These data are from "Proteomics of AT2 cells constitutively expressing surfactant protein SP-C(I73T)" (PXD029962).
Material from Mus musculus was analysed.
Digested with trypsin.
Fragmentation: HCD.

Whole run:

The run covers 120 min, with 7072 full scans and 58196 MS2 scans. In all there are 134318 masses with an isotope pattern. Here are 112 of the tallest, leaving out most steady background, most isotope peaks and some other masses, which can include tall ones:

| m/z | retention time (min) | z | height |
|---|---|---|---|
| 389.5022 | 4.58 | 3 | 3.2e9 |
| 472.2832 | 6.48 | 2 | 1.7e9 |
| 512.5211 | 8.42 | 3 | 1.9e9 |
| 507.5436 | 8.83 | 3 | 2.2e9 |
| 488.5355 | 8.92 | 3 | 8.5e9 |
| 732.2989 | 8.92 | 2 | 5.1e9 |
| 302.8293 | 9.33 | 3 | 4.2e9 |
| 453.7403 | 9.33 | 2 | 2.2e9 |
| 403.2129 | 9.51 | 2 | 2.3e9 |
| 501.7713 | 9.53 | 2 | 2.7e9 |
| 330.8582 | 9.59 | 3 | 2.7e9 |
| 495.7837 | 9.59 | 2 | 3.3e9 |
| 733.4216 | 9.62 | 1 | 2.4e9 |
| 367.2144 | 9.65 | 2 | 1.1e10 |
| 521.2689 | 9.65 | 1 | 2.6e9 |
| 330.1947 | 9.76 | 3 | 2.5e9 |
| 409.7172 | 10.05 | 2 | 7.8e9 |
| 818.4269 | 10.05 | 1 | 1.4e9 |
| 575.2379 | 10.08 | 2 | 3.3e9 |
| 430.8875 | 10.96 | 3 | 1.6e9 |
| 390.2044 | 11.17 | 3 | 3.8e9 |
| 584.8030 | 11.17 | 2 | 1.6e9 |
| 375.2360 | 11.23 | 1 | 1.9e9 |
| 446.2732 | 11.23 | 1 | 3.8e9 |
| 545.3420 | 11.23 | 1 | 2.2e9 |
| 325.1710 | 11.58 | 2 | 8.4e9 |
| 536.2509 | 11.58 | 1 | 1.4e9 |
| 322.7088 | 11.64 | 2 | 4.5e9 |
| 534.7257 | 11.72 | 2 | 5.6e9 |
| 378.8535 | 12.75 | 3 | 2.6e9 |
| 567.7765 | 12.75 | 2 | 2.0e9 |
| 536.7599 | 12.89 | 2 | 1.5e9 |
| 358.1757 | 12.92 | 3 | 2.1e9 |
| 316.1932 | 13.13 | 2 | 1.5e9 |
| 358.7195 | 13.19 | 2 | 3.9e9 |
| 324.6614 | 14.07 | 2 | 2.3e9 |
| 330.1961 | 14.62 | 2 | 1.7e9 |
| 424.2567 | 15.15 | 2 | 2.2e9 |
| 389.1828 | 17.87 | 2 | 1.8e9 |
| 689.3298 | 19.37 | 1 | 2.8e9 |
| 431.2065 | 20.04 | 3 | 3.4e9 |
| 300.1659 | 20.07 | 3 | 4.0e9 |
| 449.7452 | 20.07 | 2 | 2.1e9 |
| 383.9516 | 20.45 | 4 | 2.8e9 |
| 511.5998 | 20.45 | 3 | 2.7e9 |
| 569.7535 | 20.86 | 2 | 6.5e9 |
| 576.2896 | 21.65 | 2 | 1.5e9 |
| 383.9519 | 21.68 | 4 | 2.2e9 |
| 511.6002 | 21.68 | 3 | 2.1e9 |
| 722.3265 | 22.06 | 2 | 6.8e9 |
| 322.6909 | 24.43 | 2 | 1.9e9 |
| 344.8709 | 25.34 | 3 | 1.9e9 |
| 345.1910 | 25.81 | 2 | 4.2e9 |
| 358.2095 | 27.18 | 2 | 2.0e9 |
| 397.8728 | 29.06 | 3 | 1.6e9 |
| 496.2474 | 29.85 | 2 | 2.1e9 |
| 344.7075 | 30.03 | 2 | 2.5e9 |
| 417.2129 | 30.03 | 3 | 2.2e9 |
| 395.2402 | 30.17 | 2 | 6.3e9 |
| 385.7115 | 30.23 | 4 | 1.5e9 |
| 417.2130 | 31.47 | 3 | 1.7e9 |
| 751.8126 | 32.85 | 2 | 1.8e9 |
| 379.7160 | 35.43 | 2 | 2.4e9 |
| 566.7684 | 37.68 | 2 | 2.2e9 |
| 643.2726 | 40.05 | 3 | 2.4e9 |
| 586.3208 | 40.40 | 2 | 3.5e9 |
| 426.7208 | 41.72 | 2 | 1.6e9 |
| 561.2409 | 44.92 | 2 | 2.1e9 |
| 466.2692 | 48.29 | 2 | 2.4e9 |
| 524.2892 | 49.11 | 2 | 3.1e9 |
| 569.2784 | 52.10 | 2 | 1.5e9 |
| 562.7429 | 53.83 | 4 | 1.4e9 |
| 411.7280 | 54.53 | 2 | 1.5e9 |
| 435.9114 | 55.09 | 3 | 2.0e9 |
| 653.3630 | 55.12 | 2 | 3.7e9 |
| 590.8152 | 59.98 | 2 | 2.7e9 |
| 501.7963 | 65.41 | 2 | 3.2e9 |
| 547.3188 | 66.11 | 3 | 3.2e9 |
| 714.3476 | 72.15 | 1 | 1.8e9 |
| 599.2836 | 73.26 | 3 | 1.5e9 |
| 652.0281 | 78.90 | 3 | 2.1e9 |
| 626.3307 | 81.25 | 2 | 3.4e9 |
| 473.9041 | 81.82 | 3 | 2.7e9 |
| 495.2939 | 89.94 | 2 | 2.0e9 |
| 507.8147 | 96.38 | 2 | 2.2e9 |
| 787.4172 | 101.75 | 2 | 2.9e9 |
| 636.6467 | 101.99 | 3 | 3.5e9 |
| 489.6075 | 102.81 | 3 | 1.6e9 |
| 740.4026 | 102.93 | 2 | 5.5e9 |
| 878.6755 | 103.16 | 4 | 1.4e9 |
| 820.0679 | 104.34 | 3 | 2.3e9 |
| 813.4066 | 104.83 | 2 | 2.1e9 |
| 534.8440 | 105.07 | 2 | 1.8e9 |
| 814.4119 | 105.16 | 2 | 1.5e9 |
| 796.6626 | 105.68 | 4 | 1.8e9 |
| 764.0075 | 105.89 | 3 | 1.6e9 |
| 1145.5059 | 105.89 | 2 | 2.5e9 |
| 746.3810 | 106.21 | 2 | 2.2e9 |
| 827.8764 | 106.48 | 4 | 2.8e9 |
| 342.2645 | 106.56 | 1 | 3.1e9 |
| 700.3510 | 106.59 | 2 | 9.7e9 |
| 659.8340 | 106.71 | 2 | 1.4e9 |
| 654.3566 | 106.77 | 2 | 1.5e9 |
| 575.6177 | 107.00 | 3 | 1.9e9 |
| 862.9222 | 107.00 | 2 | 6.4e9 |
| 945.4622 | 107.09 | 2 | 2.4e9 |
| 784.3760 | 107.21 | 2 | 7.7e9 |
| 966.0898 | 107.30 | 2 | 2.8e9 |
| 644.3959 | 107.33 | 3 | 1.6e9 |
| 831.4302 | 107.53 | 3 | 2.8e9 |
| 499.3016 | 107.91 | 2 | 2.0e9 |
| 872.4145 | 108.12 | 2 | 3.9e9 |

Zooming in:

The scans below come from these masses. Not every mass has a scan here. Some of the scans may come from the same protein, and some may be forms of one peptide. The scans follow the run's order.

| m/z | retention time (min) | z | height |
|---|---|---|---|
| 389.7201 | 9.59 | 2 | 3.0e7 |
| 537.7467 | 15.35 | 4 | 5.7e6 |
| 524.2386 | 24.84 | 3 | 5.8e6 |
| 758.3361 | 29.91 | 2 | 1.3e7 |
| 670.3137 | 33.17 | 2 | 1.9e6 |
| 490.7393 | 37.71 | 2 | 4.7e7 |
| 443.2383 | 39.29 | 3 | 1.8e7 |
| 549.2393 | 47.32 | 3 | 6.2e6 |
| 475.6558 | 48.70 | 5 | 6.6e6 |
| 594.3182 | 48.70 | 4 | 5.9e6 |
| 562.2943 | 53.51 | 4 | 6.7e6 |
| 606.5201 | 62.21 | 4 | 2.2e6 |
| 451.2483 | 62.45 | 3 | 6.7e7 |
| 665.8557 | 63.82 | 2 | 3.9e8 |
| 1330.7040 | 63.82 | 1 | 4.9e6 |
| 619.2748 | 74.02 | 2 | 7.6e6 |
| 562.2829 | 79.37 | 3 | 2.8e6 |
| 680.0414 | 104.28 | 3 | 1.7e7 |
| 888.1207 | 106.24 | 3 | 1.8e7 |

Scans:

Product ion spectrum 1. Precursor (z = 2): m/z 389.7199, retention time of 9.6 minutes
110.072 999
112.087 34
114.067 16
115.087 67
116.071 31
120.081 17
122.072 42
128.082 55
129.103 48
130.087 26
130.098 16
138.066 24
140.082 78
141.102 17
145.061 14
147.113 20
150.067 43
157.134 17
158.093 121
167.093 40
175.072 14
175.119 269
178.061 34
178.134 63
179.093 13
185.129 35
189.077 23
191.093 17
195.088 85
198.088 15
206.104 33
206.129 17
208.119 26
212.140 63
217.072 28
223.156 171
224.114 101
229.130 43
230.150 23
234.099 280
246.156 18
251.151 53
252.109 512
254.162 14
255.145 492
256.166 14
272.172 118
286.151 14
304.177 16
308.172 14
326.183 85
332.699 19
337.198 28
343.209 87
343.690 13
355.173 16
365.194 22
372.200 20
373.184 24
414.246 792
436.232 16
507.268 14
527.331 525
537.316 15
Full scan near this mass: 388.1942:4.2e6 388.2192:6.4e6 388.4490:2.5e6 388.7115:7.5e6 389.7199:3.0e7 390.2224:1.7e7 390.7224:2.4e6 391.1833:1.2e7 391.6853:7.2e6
First choice: GGHIAAPR
Chance of being right: 99%
Protein: Pulmonary surfactant-associated protein A (Sftpa1, P35242)
Fragment matches: y1 +R (175.119), y2 +P (272.172), y3 +A (343.209), y4 +A (414.246), y5 +I (527.331), y6^2 +H (332.699), b3 +GGH (252.109), b4 +I (365.194), b5 +A (436.232), b6 +A (507.268), y1-NH3 (158.093), y2-H2O (254.162), y2-NH3 (255.145), y3-NH3 (326.183), b3-H2O (234.099), a3 (224.114), a4 (337.198), IA-CO internal (157.134), GH-CO internal (167.093), IA internal (185.129), GH internal (195.088), HI-CO internal (223.156), HI internal (251.151), IAA internal (256.166), GHI internal (308.172), Imm-H (110.072), Imm-R-NH3 (112.087)

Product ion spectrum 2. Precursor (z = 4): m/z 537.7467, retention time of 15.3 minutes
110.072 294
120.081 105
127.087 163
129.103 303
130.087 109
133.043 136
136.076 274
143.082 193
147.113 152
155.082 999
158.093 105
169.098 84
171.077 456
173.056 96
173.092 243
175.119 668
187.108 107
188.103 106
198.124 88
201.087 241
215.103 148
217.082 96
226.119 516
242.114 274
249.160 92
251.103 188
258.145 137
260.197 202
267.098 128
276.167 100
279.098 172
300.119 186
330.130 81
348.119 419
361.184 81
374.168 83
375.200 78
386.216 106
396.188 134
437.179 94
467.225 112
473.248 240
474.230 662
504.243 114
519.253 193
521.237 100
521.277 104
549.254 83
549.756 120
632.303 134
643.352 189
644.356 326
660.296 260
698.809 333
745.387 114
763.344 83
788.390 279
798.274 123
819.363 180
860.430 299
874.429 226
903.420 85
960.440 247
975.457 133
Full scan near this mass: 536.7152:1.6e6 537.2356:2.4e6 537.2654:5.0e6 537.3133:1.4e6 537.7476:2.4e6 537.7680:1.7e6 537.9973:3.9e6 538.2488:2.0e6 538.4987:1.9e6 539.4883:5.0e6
First choice: DGLPGAP[+15.9949]GAP[+15.9949]GEHGDKGEP[+15.9949]GER
Chance of being right: 65%
Protein: Pulmonary surfactant-associated protein A (Sftpa1, P35242), if the peptide is right
Fragment matches: y1 +R (175.119), y3 +GE (361.184), y4 +P[+15.9949] (474.230), y6 +GE (660.296), y7 +K (788.390), y8 +D (903.420), y9 +G (960.440), y10^2 +H (549.254), y13^2 +P[+15.9949]GE (698.809), y16^2 +P[+15.9949]GA (819.363), b2 +DG (173.056), y1-NH3 (158.093), a3 (258.145), PGA internal (226.119), GAP[+15.9949] internal (242.114), P[+15.9949]GE internal (300.119), PGAP[+15.9949]G internal (396.188), P[+15.9949]GEH internal (437.179), PGAP[+15.9949]GA internal (467.225), Imm-H (110.072)

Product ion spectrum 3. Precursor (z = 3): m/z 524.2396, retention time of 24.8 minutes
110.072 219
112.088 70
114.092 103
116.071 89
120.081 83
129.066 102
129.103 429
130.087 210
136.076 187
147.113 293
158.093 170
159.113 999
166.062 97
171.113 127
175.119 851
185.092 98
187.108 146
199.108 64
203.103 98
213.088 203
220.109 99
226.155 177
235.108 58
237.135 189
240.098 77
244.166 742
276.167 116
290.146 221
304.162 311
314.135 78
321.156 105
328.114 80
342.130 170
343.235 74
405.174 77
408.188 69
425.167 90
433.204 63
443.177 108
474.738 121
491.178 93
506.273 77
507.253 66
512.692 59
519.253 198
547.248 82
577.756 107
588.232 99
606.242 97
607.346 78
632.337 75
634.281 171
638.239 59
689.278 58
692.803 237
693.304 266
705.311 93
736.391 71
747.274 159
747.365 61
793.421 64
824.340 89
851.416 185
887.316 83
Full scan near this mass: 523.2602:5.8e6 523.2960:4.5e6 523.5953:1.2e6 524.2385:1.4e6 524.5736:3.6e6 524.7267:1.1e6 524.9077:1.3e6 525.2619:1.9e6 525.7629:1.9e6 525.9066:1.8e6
First choice: SVTEQGAELSNEER with a sodium ion in place of a proton (+21.982 Da) (unlocalised)
Chance of being right: 90%
Protein: 14-3-3 protein zeta/delta (Ywhaz, P63101)
Fragment matches: y1 +R (175.119), y2 +E (304.162), y3 +E (433.204), y4 +N (547.248), y5 +S (634.281), y6 +L (747.365), y10^2 (577.756), y12^2 +TE (692.803), b2 +SV (187.108), b8 (824.340), y1-NH3 (158.093), a2 (159.113), Imm-R-NH3 (112.088), y12^2 isotope (693.304)

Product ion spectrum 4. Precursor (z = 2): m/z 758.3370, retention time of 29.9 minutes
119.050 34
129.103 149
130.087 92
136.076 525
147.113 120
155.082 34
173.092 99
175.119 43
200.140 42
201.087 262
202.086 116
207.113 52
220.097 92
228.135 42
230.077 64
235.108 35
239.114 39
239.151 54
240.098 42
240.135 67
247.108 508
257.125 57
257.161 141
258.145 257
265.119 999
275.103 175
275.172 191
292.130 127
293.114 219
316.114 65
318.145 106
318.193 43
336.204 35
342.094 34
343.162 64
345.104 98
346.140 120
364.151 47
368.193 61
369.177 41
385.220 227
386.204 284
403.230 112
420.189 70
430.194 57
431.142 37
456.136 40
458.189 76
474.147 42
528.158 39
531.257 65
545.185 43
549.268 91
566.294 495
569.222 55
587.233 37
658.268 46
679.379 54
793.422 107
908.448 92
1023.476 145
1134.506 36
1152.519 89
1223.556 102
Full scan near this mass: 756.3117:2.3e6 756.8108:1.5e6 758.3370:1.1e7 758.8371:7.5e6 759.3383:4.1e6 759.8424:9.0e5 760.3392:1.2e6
First choice: EYAEDDNIYQQK
Chance of being right: 99%
Protein: Ubiquitin thioesterase OTUB1 (Otub1, Q7TQI3)
Fragment matches: y1 +K (147.113), y2 +Q (275.172), y3 +Q (403.230), y4 +Y (566.294), y5 +I (679.379), y6 +N (793.422), y7 +D (908.448), y8 +D (1023.476), y9 +E (1152.519), y10 +A (1223.556), b2 +EY (293.114), b3 +A (364.151), y1-H2O (129.103), y1-NH3 (130.087), y2-H2O (257.161), y2-NH3 (258.145), y3-H2O (385.220), y3-NH3 (386.204), y4-NH3 (549.268), y9-H2O (1134.506), b2-H2O (275.103), b3-H2O (346.140), a2 (265.119), AE-CO internal (173.092), NI-CO internal (200.140), AE internal (201.087), YA-CO internal (207.113), NI internal (228.135), DN internal (230.077), YA internal (235.108), QQ internal (257.125), YQ internal (292.130), AED internal (316.114), DNI internal (343.162), DDN internal (345.104), YQQ internal (420.189), AEDD internal (431.142), DDNI internal (458.189), EDDN internal (474.147), Imm-Y (136.076)

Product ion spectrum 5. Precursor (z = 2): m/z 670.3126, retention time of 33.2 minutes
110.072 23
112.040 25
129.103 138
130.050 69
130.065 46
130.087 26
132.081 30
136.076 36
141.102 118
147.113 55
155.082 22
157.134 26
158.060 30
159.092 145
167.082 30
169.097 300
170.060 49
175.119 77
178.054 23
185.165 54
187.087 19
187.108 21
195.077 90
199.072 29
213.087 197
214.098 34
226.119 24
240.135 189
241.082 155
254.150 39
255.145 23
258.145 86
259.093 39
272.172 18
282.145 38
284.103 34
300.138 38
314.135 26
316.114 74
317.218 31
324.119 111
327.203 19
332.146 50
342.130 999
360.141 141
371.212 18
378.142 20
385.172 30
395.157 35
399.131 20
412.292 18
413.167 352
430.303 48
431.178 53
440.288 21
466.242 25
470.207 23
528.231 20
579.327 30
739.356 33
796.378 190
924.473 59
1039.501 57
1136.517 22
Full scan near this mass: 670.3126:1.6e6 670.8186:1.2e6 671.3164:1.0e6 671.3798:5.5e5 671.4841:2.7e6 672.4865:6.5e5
First choice: WNDKGC[+57.0215]LQYR
Chance of being right: 90%
Protein: Pulmonary surfactant-associated protein A (Sftpa1, P35242)
Fragment matches: y1 +R (175.119), y3 +QY (466.242), y4 +L (579.327), y5 +C[+57.0215] (739.356), y6 +G (796.378), y7 +K (924.473), y8 +D (1039.501), y9-NH3 (1136.517), b2-NH3 (284.103), b3-NH3 (399.131), Imm-Y (136.076), Imm-W (159.092)

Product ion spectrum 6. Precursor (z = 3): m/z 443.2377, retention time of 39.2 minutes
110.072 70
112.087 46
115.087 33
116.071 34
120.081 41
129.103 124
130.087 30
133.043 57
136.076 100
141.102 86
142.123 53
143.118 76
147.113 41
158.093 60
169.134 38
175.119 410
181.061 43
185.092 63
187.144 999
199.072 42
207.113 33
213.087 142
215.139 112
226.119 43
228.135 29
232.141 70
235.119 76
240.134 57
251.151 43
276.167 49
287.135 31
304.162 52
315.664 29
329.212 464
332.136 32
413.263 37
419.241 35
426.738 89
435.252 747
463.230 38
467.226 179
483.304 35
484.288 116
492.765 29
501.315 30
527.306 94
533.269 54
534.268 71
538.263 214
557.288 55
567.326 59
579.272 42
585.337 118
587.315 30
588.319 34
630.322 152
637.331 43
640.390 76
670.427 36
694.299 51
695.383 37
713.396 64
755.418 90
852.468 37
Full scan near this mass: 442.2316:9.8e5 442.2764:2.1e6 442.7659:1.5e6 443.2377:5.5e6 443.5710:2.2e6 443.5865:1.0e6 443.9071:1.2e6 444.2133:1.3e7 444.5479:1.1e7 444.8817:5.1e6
First choice: TLEDPDLNVRR
Chance of being right: 99%
Protein: Cullin-associated NEDD8-dissociated protein 1 (Cand1, Q6ZQ38)
Fragment matches: y1 +R (175.119), y5^2 (329.212), y7^2 +PD (435.252), y8^2 +D (492.765), y9^2 +E (557.288), b2 +TL (215.139), y1-NH3 (158.093), y3-NH3 (413.263), y4-NH3 (527.306), y5-NH3 (640.390), y6-NH3 (755.418), y7-NH3 (852.468), y7-NH3^2 (426.738), a2 (187.144), LN internal (228.135), LNVR internal (483.304), PDLNVR internal (695.383), Imm-R-NH3 (112.087)
Likely co-fragmented peptide: DPHLAC[+57.0215]VAYER (3+, m/z 444.21): b2 (213.087), y2 (304.162), b4 (463.230), y3 (467.226), b5 (534.268), y4 (538.263), y5 (637.331), b6 (694.299)

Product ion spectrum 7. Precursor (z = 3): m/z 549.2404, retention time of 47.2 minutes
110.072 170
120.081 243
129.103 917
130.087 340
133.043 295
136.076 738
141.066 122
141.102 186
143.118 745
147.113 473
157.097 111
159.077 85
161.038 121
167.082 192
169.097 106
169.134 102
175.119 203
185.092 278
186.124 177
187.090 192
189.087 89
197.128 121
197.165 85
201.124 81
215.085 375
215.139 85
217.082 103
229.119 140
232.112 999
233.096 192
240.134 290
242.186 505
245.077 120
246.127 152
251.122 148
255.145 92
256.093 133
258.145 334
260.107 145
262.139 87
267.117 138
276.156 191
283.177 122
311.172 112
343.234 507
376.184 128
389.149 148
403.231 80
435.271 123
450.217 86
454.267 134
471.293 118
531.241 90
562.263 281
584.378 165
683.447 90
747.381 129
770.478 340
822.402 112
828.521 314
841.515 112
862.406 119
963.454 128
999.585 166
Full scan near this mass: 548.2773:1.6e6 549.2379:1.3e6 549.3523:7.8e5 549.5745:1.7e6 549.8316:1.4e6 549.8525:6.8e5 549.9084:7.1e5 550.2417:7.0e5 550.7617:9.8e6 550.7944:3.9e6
First choice: C[+57.0215]VEMYTDGKWNDK
Chance of being right: 99%
Protein: Pulmonary surfactant-associated protein A (Sftpa1, P35242)
Fragment matches: y1 +K (147.113), y2 +D (262.139), y3 +N (376.184), y4 +W (562.263), y6 +GK (747.381), y7 +D (862.406), y8 +T (963.454), b2 +C[+57.0215]V (260.107), b3 +E (389.149), y1-H2O (129.103), y1-NH3 (130.087), a1 (133.043), a2 (232.112), Imm-Y (136.076)

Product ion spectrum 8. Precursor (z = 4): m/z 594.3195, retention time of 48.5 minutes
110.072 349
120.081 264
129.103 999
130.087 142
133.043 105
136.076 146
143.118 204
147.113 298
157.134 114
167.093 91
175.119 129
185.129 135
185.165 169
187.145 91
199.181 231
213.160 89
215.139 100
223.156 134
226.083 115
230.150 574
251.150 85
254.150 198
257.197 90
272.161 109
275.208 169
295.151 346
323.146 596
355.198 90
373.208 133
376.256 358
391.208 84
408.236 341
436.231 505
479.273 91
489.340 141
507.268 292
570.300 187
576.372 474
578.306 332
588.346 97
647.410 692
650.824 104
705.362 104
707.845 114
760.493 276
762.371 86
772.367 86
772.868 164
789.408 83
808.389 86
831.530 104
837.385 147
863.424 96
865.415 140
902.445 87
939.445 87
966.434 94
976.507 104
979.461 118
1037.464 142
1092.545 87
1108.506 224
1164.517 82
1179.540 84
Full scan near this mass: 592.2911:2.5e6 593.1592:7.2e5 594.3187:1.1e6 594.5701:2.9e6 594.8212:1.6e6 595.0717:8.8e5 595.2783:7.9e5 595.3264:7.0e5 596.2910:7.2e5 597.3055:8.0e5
First choice: AGGHIAAPRNPEENEAIASITKK
Chance of being right: 99%
Protein: Pulmonary surfactant-associated protein A (Sftpa1, P35242)
Fragment matches: y1 +K (147.113), y2 +K (275.208), y3 +T (376.256), y4 +I (489.340), y5 +S (576.372), y6 +A (647.410), y7 +I (760.493), y8 +A (831.530), b4 (323.146), b5 +I (436.231), b6 +A (507.268), b7 +A (578.306), b12^3 (391.208), b13^2 +E (650.824), b14^2 +N (707.845), b15^2 +E (772.367), y1-H2O (129.103), y1-NH3 (130.087), y2-H2O (257.197), a4 (295.151), a5 (408.236), a6 (479.273), IA-CO internal (157.134), IA internal (185.129), IT-CO internal (187.145), IT internal (215.139), HI-CO internal (223.156), TK internal (230.150), HI internal (251.150), IAS-H2O internal (254.150), IAS internal (272.161), ASIT internal (373.208), Imm-H (110.072)

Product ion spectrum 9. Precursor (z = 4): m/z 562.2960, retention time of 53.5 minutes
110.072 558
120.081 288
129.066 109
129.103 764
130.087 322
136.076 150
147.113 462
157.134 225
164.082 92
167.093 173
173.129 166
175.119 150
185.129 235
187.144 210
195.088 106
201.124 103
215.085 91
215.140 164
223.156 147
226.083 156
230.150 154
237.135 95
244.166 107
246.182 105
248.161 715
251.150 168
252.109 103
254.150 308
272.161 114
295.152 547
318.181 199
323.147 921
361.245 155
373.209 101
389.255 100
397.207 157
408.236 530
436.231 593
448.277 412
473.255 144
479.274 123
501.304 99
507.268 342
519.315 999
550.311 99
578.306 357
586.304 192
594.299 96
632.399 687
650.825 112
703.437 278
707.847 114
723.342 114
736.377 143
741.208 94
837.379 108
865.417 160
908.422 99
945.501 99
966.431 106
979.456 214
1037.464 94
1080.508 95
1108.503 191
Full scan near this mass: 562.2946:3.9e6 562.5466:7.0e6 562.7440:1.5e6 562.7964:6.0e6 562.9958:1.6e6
Against scan 8, the neutral mass is about 128.09 Da lighter. The peaks in common include scan 8's b4, b5, b6, b7, b13^2, b14^2 and y1. Moved by the same mass: that scan's y3 to 248.161 (y2 here), y4 to 361.245 (y3 here), y5 to 448.277 (y4 here), y6 to 519.315 (y5 here), y7 to 632.399 (y6 here).
First choice: AGGHIAAPRNPEENEAIASITK
Chance of being right: 99%
Protein: Pulmonary surfactant-associated protein A (Sftpa1, P35242)
Fragment matches: y1 +K (147.113), y2 +T (248.161), y3 +I (361.245), y4 +S (448.277), y5 +A (519.315), y6 +I (632.399), y7 +A (703.437), b2 +AG (129.066), b4 +GH (323.147), b5 +I (436.231), b6 +A (507.268), b7 +A (578.306), b10 +PRN (945.501), b10^2 (473.255), b12^2 +PE (586.304), b13^2 +E (650.825), b14^2 +N (707.847), y1-H2O (129.103), y1-NH3 (130.087), y2-H2O (230.150), y5-H2O (501.304), y11-NH3^2 (594.299), a4 (295.152), a5 (408.236), a6 (479.274), a7 (550.311), IA-CO internal (157.134), GH-CO internal (167.093), SI-CO internal (173.129), IA internal (185.129), IT-CO internal (187.144), GH internal (195.088), SI internal (201.124), IT internal (215.140), HI-CO internal (223.156), HI internal (251.150), GGH internal (252.109), IAS-H2O internal (254.150), IAS internal (272.161), ASIT internal (373.209), PRNPEE internal (723.342), Imm-H (110.072)

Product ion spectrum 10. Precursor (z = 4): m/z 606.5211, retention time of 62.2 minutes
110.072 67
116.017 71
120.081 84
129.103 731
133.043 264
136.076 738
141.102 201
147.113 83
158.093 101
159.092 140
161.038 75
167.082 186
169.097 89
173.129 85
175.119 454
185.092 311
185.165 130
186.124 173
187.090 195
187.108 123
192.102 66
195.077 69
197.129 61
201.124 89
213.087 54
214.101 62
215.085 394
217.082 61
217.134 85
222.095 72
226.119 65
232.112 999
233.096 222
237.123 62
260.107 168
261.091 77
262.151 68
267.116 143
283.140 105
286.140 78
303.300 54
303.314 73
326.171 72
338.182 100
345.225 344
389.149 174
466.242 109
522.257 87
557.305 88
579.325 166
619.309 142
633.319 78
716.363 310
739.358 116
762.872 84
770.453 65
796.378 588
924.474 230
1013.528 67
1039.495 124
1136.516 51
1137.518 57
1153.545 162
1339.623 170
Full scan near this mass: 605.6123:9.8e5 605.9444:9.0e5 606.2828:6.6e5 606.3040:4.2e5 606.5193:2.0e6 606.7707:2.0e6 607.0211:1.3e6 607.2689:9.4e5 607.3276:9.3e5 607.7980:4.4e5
Relative to scan 7, this peptide measures about 777.36 Da heavier. Recurring here: that scan's b2 and b3. Shifted by that mass: that scan's y1 to 924.474 (y7 here), y2 to 1039.495 (y8 here), y3 to 1153.545 (y9 here), y4 to 1339.623 (y10 here).
First choice: C[+57.0215]VEMYTDGKWNDKGC[+57.0215]LQYR
Chance of being right: 99%
Protein: Pulmonary surfactant-associated protein A (Sftpa1, P35242)
Fragment matches: y1 +R (175.119), y2 +Y (338.182), y3 +Q (466.242), y4 +L (579.325), y5 +C[+57.0215] (739.358), y6 +G (796.378), y7 +K (924.474), y8 +D (1039.495), y9 +N (1153.545), y10 +W (1339.623), y12^2 +GK (762.872), b2 +C[+57.0215]V (260.107), b3 +E (389.149), y1-NH3 (158.093), y9-NH3 (1136.516), a1 (133.043), a2 (232.112), GK internal (186.124), TD internal (217.082), EM-CO internal (233.096), EM internal (261.091), Imm-Y (136.076), Imm-W (159.092), y9-NH3 isotope (1137.518)

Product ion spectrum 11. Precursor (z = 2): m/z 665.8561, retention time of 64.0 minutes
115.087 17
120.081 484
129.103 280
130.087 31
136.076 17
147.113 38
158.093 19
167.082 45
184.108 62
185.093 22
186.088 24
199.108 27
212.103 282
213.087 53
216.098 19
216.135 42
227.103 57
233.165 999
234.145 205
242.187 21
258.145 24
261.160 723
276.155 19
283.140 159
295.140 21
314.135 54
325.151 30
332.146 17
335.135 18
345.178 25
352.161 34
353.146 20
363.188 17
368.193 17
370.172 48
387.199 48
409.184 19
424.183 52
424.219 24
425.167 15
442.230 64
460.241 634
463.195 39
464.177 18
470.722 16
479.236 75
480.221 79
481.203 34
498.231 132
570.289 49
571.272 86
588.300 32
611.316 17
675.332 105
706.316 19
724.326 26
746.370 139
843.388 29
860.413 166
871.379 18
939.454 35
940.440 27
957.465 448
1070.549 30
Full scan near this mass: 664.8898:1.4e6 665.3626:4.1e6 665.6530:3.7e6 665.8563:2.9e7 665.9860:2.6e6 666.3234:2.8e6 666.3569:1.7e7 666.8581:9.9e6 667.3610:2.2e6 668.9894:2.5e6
First choice: FLIPNASQPESK
Chance of being right: 99%
Protein: 14-3-3 protein zeta/delta (Ywhaz, P63101)
Fragment matches: y1 +K (147.113), y2 +S (234.145), y3 +E (363.188), y4 +P (460.241), y5 +Q (588.300), y6 +S (675.332), y7 +A (746.370), y8 +N (860.413), y9 +P (957.465), y9^2 (479.236), y10 +I (1070.549), b2 +FL (261.160), y1-H2O (129.103), y1-NH3 (130.087), y2-H2O (216.135), y3-H2O (345.178), y4-H2O (442.230), y5-H2O (570.289), y5-NH3 (571.272), y8-NH3 (843.388), y9-H2O (939.454), y9-NH3 (940.440), y9-NH3^2 (470.722), a2 (233.165), NA-CO internal (158.093), PN-CO internal (184.108), NA internal (186.088), PE-CO internal (199.108), PN internal (212.103), SQ internal (216.098), PE internal (227.103), PNA internal (283.140), PES internal (314.135), PNAS internal (370.172), PNASQ internal (498.231), Imm-F (120.081)

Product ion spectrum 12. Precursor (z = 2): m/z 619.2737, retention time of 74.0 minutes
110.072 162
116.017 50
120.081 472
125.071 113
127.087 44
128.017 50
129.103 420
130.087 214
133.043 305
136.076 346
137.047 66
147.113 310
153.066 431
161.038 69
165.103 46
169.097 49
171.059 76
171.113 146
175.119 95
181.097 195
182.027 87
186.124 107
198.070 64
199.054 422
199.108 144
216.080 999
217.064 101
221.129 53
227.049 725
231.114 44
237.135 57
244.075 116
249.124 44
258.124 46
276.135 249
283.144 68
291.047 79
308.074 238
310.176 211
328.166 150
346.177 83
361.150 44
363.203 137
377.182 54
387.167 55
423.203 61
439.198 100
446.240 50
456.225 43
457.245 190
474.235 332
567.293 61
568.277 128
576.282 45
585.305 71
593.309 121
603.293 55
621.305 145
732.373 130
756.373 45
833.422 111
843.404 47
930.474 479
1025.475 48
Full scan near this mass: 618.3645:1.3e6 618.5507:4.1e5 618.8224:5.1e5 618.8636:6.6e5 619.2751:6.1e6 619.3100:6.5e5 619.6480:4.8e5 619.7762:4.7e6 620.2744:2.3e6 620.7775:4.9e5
First choice: C[+57.0215]M[+15.9949]PTFQFYK
Chance of being right: 99%
Protein: Thioredoxin (Txn, P10639)
Fragment matches: y1 +K (147.113), y2 +Y (310.176), y3 +F (457.245), y4 +Q (585.305), y5 +F (732.373), y6 +T (833.422), y7 +P (930.474), b2 +C[+57.0215]M[+15.9949] (308.074), y1-H2O (129.103), y1-NH3 (130.087), y4-H2O (567.293), y4-NH3 (568.277), b2-CH4SO (244.075), a1 (133.043), PTF-H2O internal (328.166), PTF internal (346.177), TFQ internal (377.182), FQF internal (423.203), QFY internal (439.198), PTFQ internal (474.235), PTFQF internal (621.305), Imm-F (120.081), Imm-Y (136.076)

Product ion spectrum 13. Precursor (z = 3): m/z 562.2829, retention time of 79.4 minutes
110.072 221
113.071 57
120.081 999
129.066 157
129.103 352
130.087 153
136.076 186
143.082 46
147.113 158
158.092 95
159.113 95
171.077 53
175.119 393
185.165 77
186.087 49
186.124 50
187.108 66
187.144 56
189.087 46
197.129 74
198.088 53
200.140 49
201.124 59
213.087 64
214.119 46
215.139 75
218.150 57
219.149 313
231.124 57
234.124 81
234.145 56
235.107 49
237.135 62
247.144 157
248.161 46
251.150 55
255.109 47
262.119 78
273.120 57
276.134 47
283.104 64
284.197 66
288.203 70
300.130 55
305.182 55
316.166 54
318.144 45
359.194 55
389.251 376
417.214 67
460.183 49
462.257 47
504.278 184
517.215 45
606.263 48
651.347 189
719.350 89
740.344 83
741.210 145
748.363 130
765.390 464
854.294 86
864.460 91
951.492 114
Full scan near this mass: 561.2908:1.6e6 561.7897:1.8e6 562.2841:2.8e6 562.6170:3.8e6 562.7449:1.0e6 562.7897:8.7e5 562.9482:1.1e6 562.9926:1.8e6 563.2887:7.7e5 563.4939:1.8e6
First choice: VFSTNGQSVNFDTIR
Chance of being right: 99%
Protein: Pulmonary surfactant-associated protein A (Sftpa1, P35242)
Fragment matches: y1 +R (175.119), y2 +I (288.203), y3 +T (389.251), y4 +D (504.278), y5 +F (651.347), y6 +N (765.390), y7 +V (864.460), y8 +S (951.492), b2 +VF (247.144), y1-NH3 (158.092), y3-H2O^2 (186.124), y6-NH3 (748.363), b3-H2O (316.166), b4-H2O (417.214), a2 (219.149), SV-CO internal (159.113), ST-H2O internal (171.077), GQ internal (186.087), SV internal (187.108), TI-CO internal (187.144), ST internal (189.087), TI-H2O internal (197.129), VN internal (214.119), TI internal (215.139), NF-CO internal (234.124), FS internal (235.107), TNG-H2O internal (255.109), NF internal (262.119), TNG internal (273.120), NGQ internal (300.130), Imm-F (120.081)

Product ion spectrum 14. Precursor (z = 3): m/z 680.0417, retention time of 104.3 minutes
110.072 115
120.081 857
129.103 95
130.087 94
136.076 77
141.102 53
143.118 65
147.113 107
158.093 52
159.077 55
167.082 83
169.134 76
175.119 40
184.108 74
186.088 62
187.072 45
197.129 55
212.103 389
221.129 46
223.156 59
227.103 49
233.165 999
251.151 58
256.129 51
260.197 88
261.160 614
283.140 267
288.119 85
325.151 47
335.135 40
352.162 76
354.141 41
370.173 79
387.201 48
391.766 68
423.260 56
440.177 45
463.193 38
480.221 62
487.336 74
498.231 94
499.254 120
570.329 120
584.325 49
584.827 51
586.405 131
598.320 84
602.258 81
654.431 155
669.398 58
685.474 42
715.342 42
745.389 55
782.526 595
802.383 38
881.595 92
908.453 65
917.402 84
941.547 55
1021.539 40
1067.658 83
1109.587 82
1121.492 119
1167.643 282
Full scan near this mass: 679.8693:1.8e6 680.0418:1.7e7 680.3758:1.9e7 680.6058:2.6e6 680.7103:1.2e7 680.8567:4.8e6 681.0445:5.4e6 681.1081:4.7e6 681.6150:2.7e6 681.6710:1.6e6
Relative to scan 11, this peptide measures about 707.41 Da heavier. Shared peaks include that scan's b2 and y1. Shifted by that mass: that scan's y2 to 941.547 (y7 here), y4 to 1167.643 (y9 here).
First choice: FLIPNASQPESK[+57.0215]VFYLK
Chance of being right: 75%
Protein: 14-3-3 protein zeta/delta (Ywhaz, P63101), if the peptide is right
Fragment matches: y1 +K (147.113), y2 +L (260.197), y3 +Y (423.260), y4 +F (570.329), y5 +V (669.398), y7 +SK[+57.0215] (941.547), y9 +PE (1167.643), y9^2 (584.325), b2 +FL (261.160), y1-H2O (129.103), y1-NH3 (130.087), a2 (233.165), NA-CO internal (158.093), AS internal (159.077), PN-CO internal (184.108), NA internal (186.088), PN internal (212.103), PE internal (227.103), PNA internal (283.140), PNAS internal (370.173), PNASQ internal (498.231), PESK[+57.0215] internal (499.254), PESK[+57.0215]V internal (598.320), PESK[+57.0215]VF internal (745.389), Imm-F (120.081), Imm-Y (136.076), y9^2 isotope (584.827)

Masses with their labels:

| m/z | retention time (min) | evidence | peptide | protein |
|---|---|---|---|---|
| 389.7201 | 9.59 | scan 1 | GGHIAAPR | Sftpa1 |
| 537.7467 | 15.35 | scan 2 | DGLPGAP[+15.9949]GAP[+15.9949]GEHGDKGEP[+15.9949]GER (uncertain) | Sftpa1, if the peptide is right |
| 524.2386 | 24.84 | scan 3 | SVTEQGAELSNEER, carrying a sodium ion in place of a proton (+21.982 Da) at an undetermined site | Ywhaz |
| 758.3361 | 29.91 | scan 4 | EYAEDDNIYQQK | Otub1 |
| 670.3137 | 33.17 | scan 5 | WNDKGC[+57.0215]LQYR | Sftpa1 |
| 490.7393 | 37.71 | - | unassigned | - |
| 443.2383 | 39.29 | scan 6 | TLEDPDLNVRR | Cand1 |
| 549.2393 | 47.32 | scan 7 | C[+57.0215]VEMYTDGKWNDK | Sftpa1 |
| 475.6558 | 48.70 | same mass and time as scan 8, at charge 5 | AGGHIAAPRNPEENEAIASITKK | Sftpa1 |
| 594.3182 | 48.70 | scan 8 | AGGHIAAPRNPEENEAIASITKK | Sftpa1 |
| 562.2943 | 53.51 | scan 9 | AGGHIAAPRNPEENEAIASITK | Sftpa1 |
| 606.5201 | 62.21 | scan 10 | C[+57.0215]VEMYTDGKWNDKGC[+57.0215]LQYR | Sftpa1 |
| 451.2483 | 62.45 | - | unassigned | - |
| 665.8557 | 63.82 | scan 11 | FLIPNASQPESK | Ywhaz |
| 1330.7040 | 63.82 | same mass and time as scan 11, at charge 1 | FLIPNASQPESK | Ywhaz |
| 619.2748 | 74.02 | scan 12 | C[+57.0215]M[+15.9949]PTFQFYK | Txn |
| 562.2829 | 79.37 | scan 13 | VFSTNGQSVNFDTIR | Sftpa1 |
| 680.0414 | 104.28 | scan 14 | FLIPNASQPESK[+57.0215]VFYLK (uncertain) | Ywhaz, if the peptide is right |
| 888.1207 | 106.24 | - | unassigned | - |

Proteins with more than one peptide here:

- Scans 1, 5, 7, 8, 9, 10 and 13: 7 peptides of Pulmonary surfactant-associated protein A (Sftpa1, P35242). These scans cover residues 138-152, 158-180 and 224-242 of its 248 residues. Scan 2 may belong here too.
- Scans 3 and 11: 2 peptides of 14-3-3 protein zeta/delta (Ywhaz, P63101). These scans cover residues 28-41 and 104-115 of its 245 residues. Scan 14 may belong here too.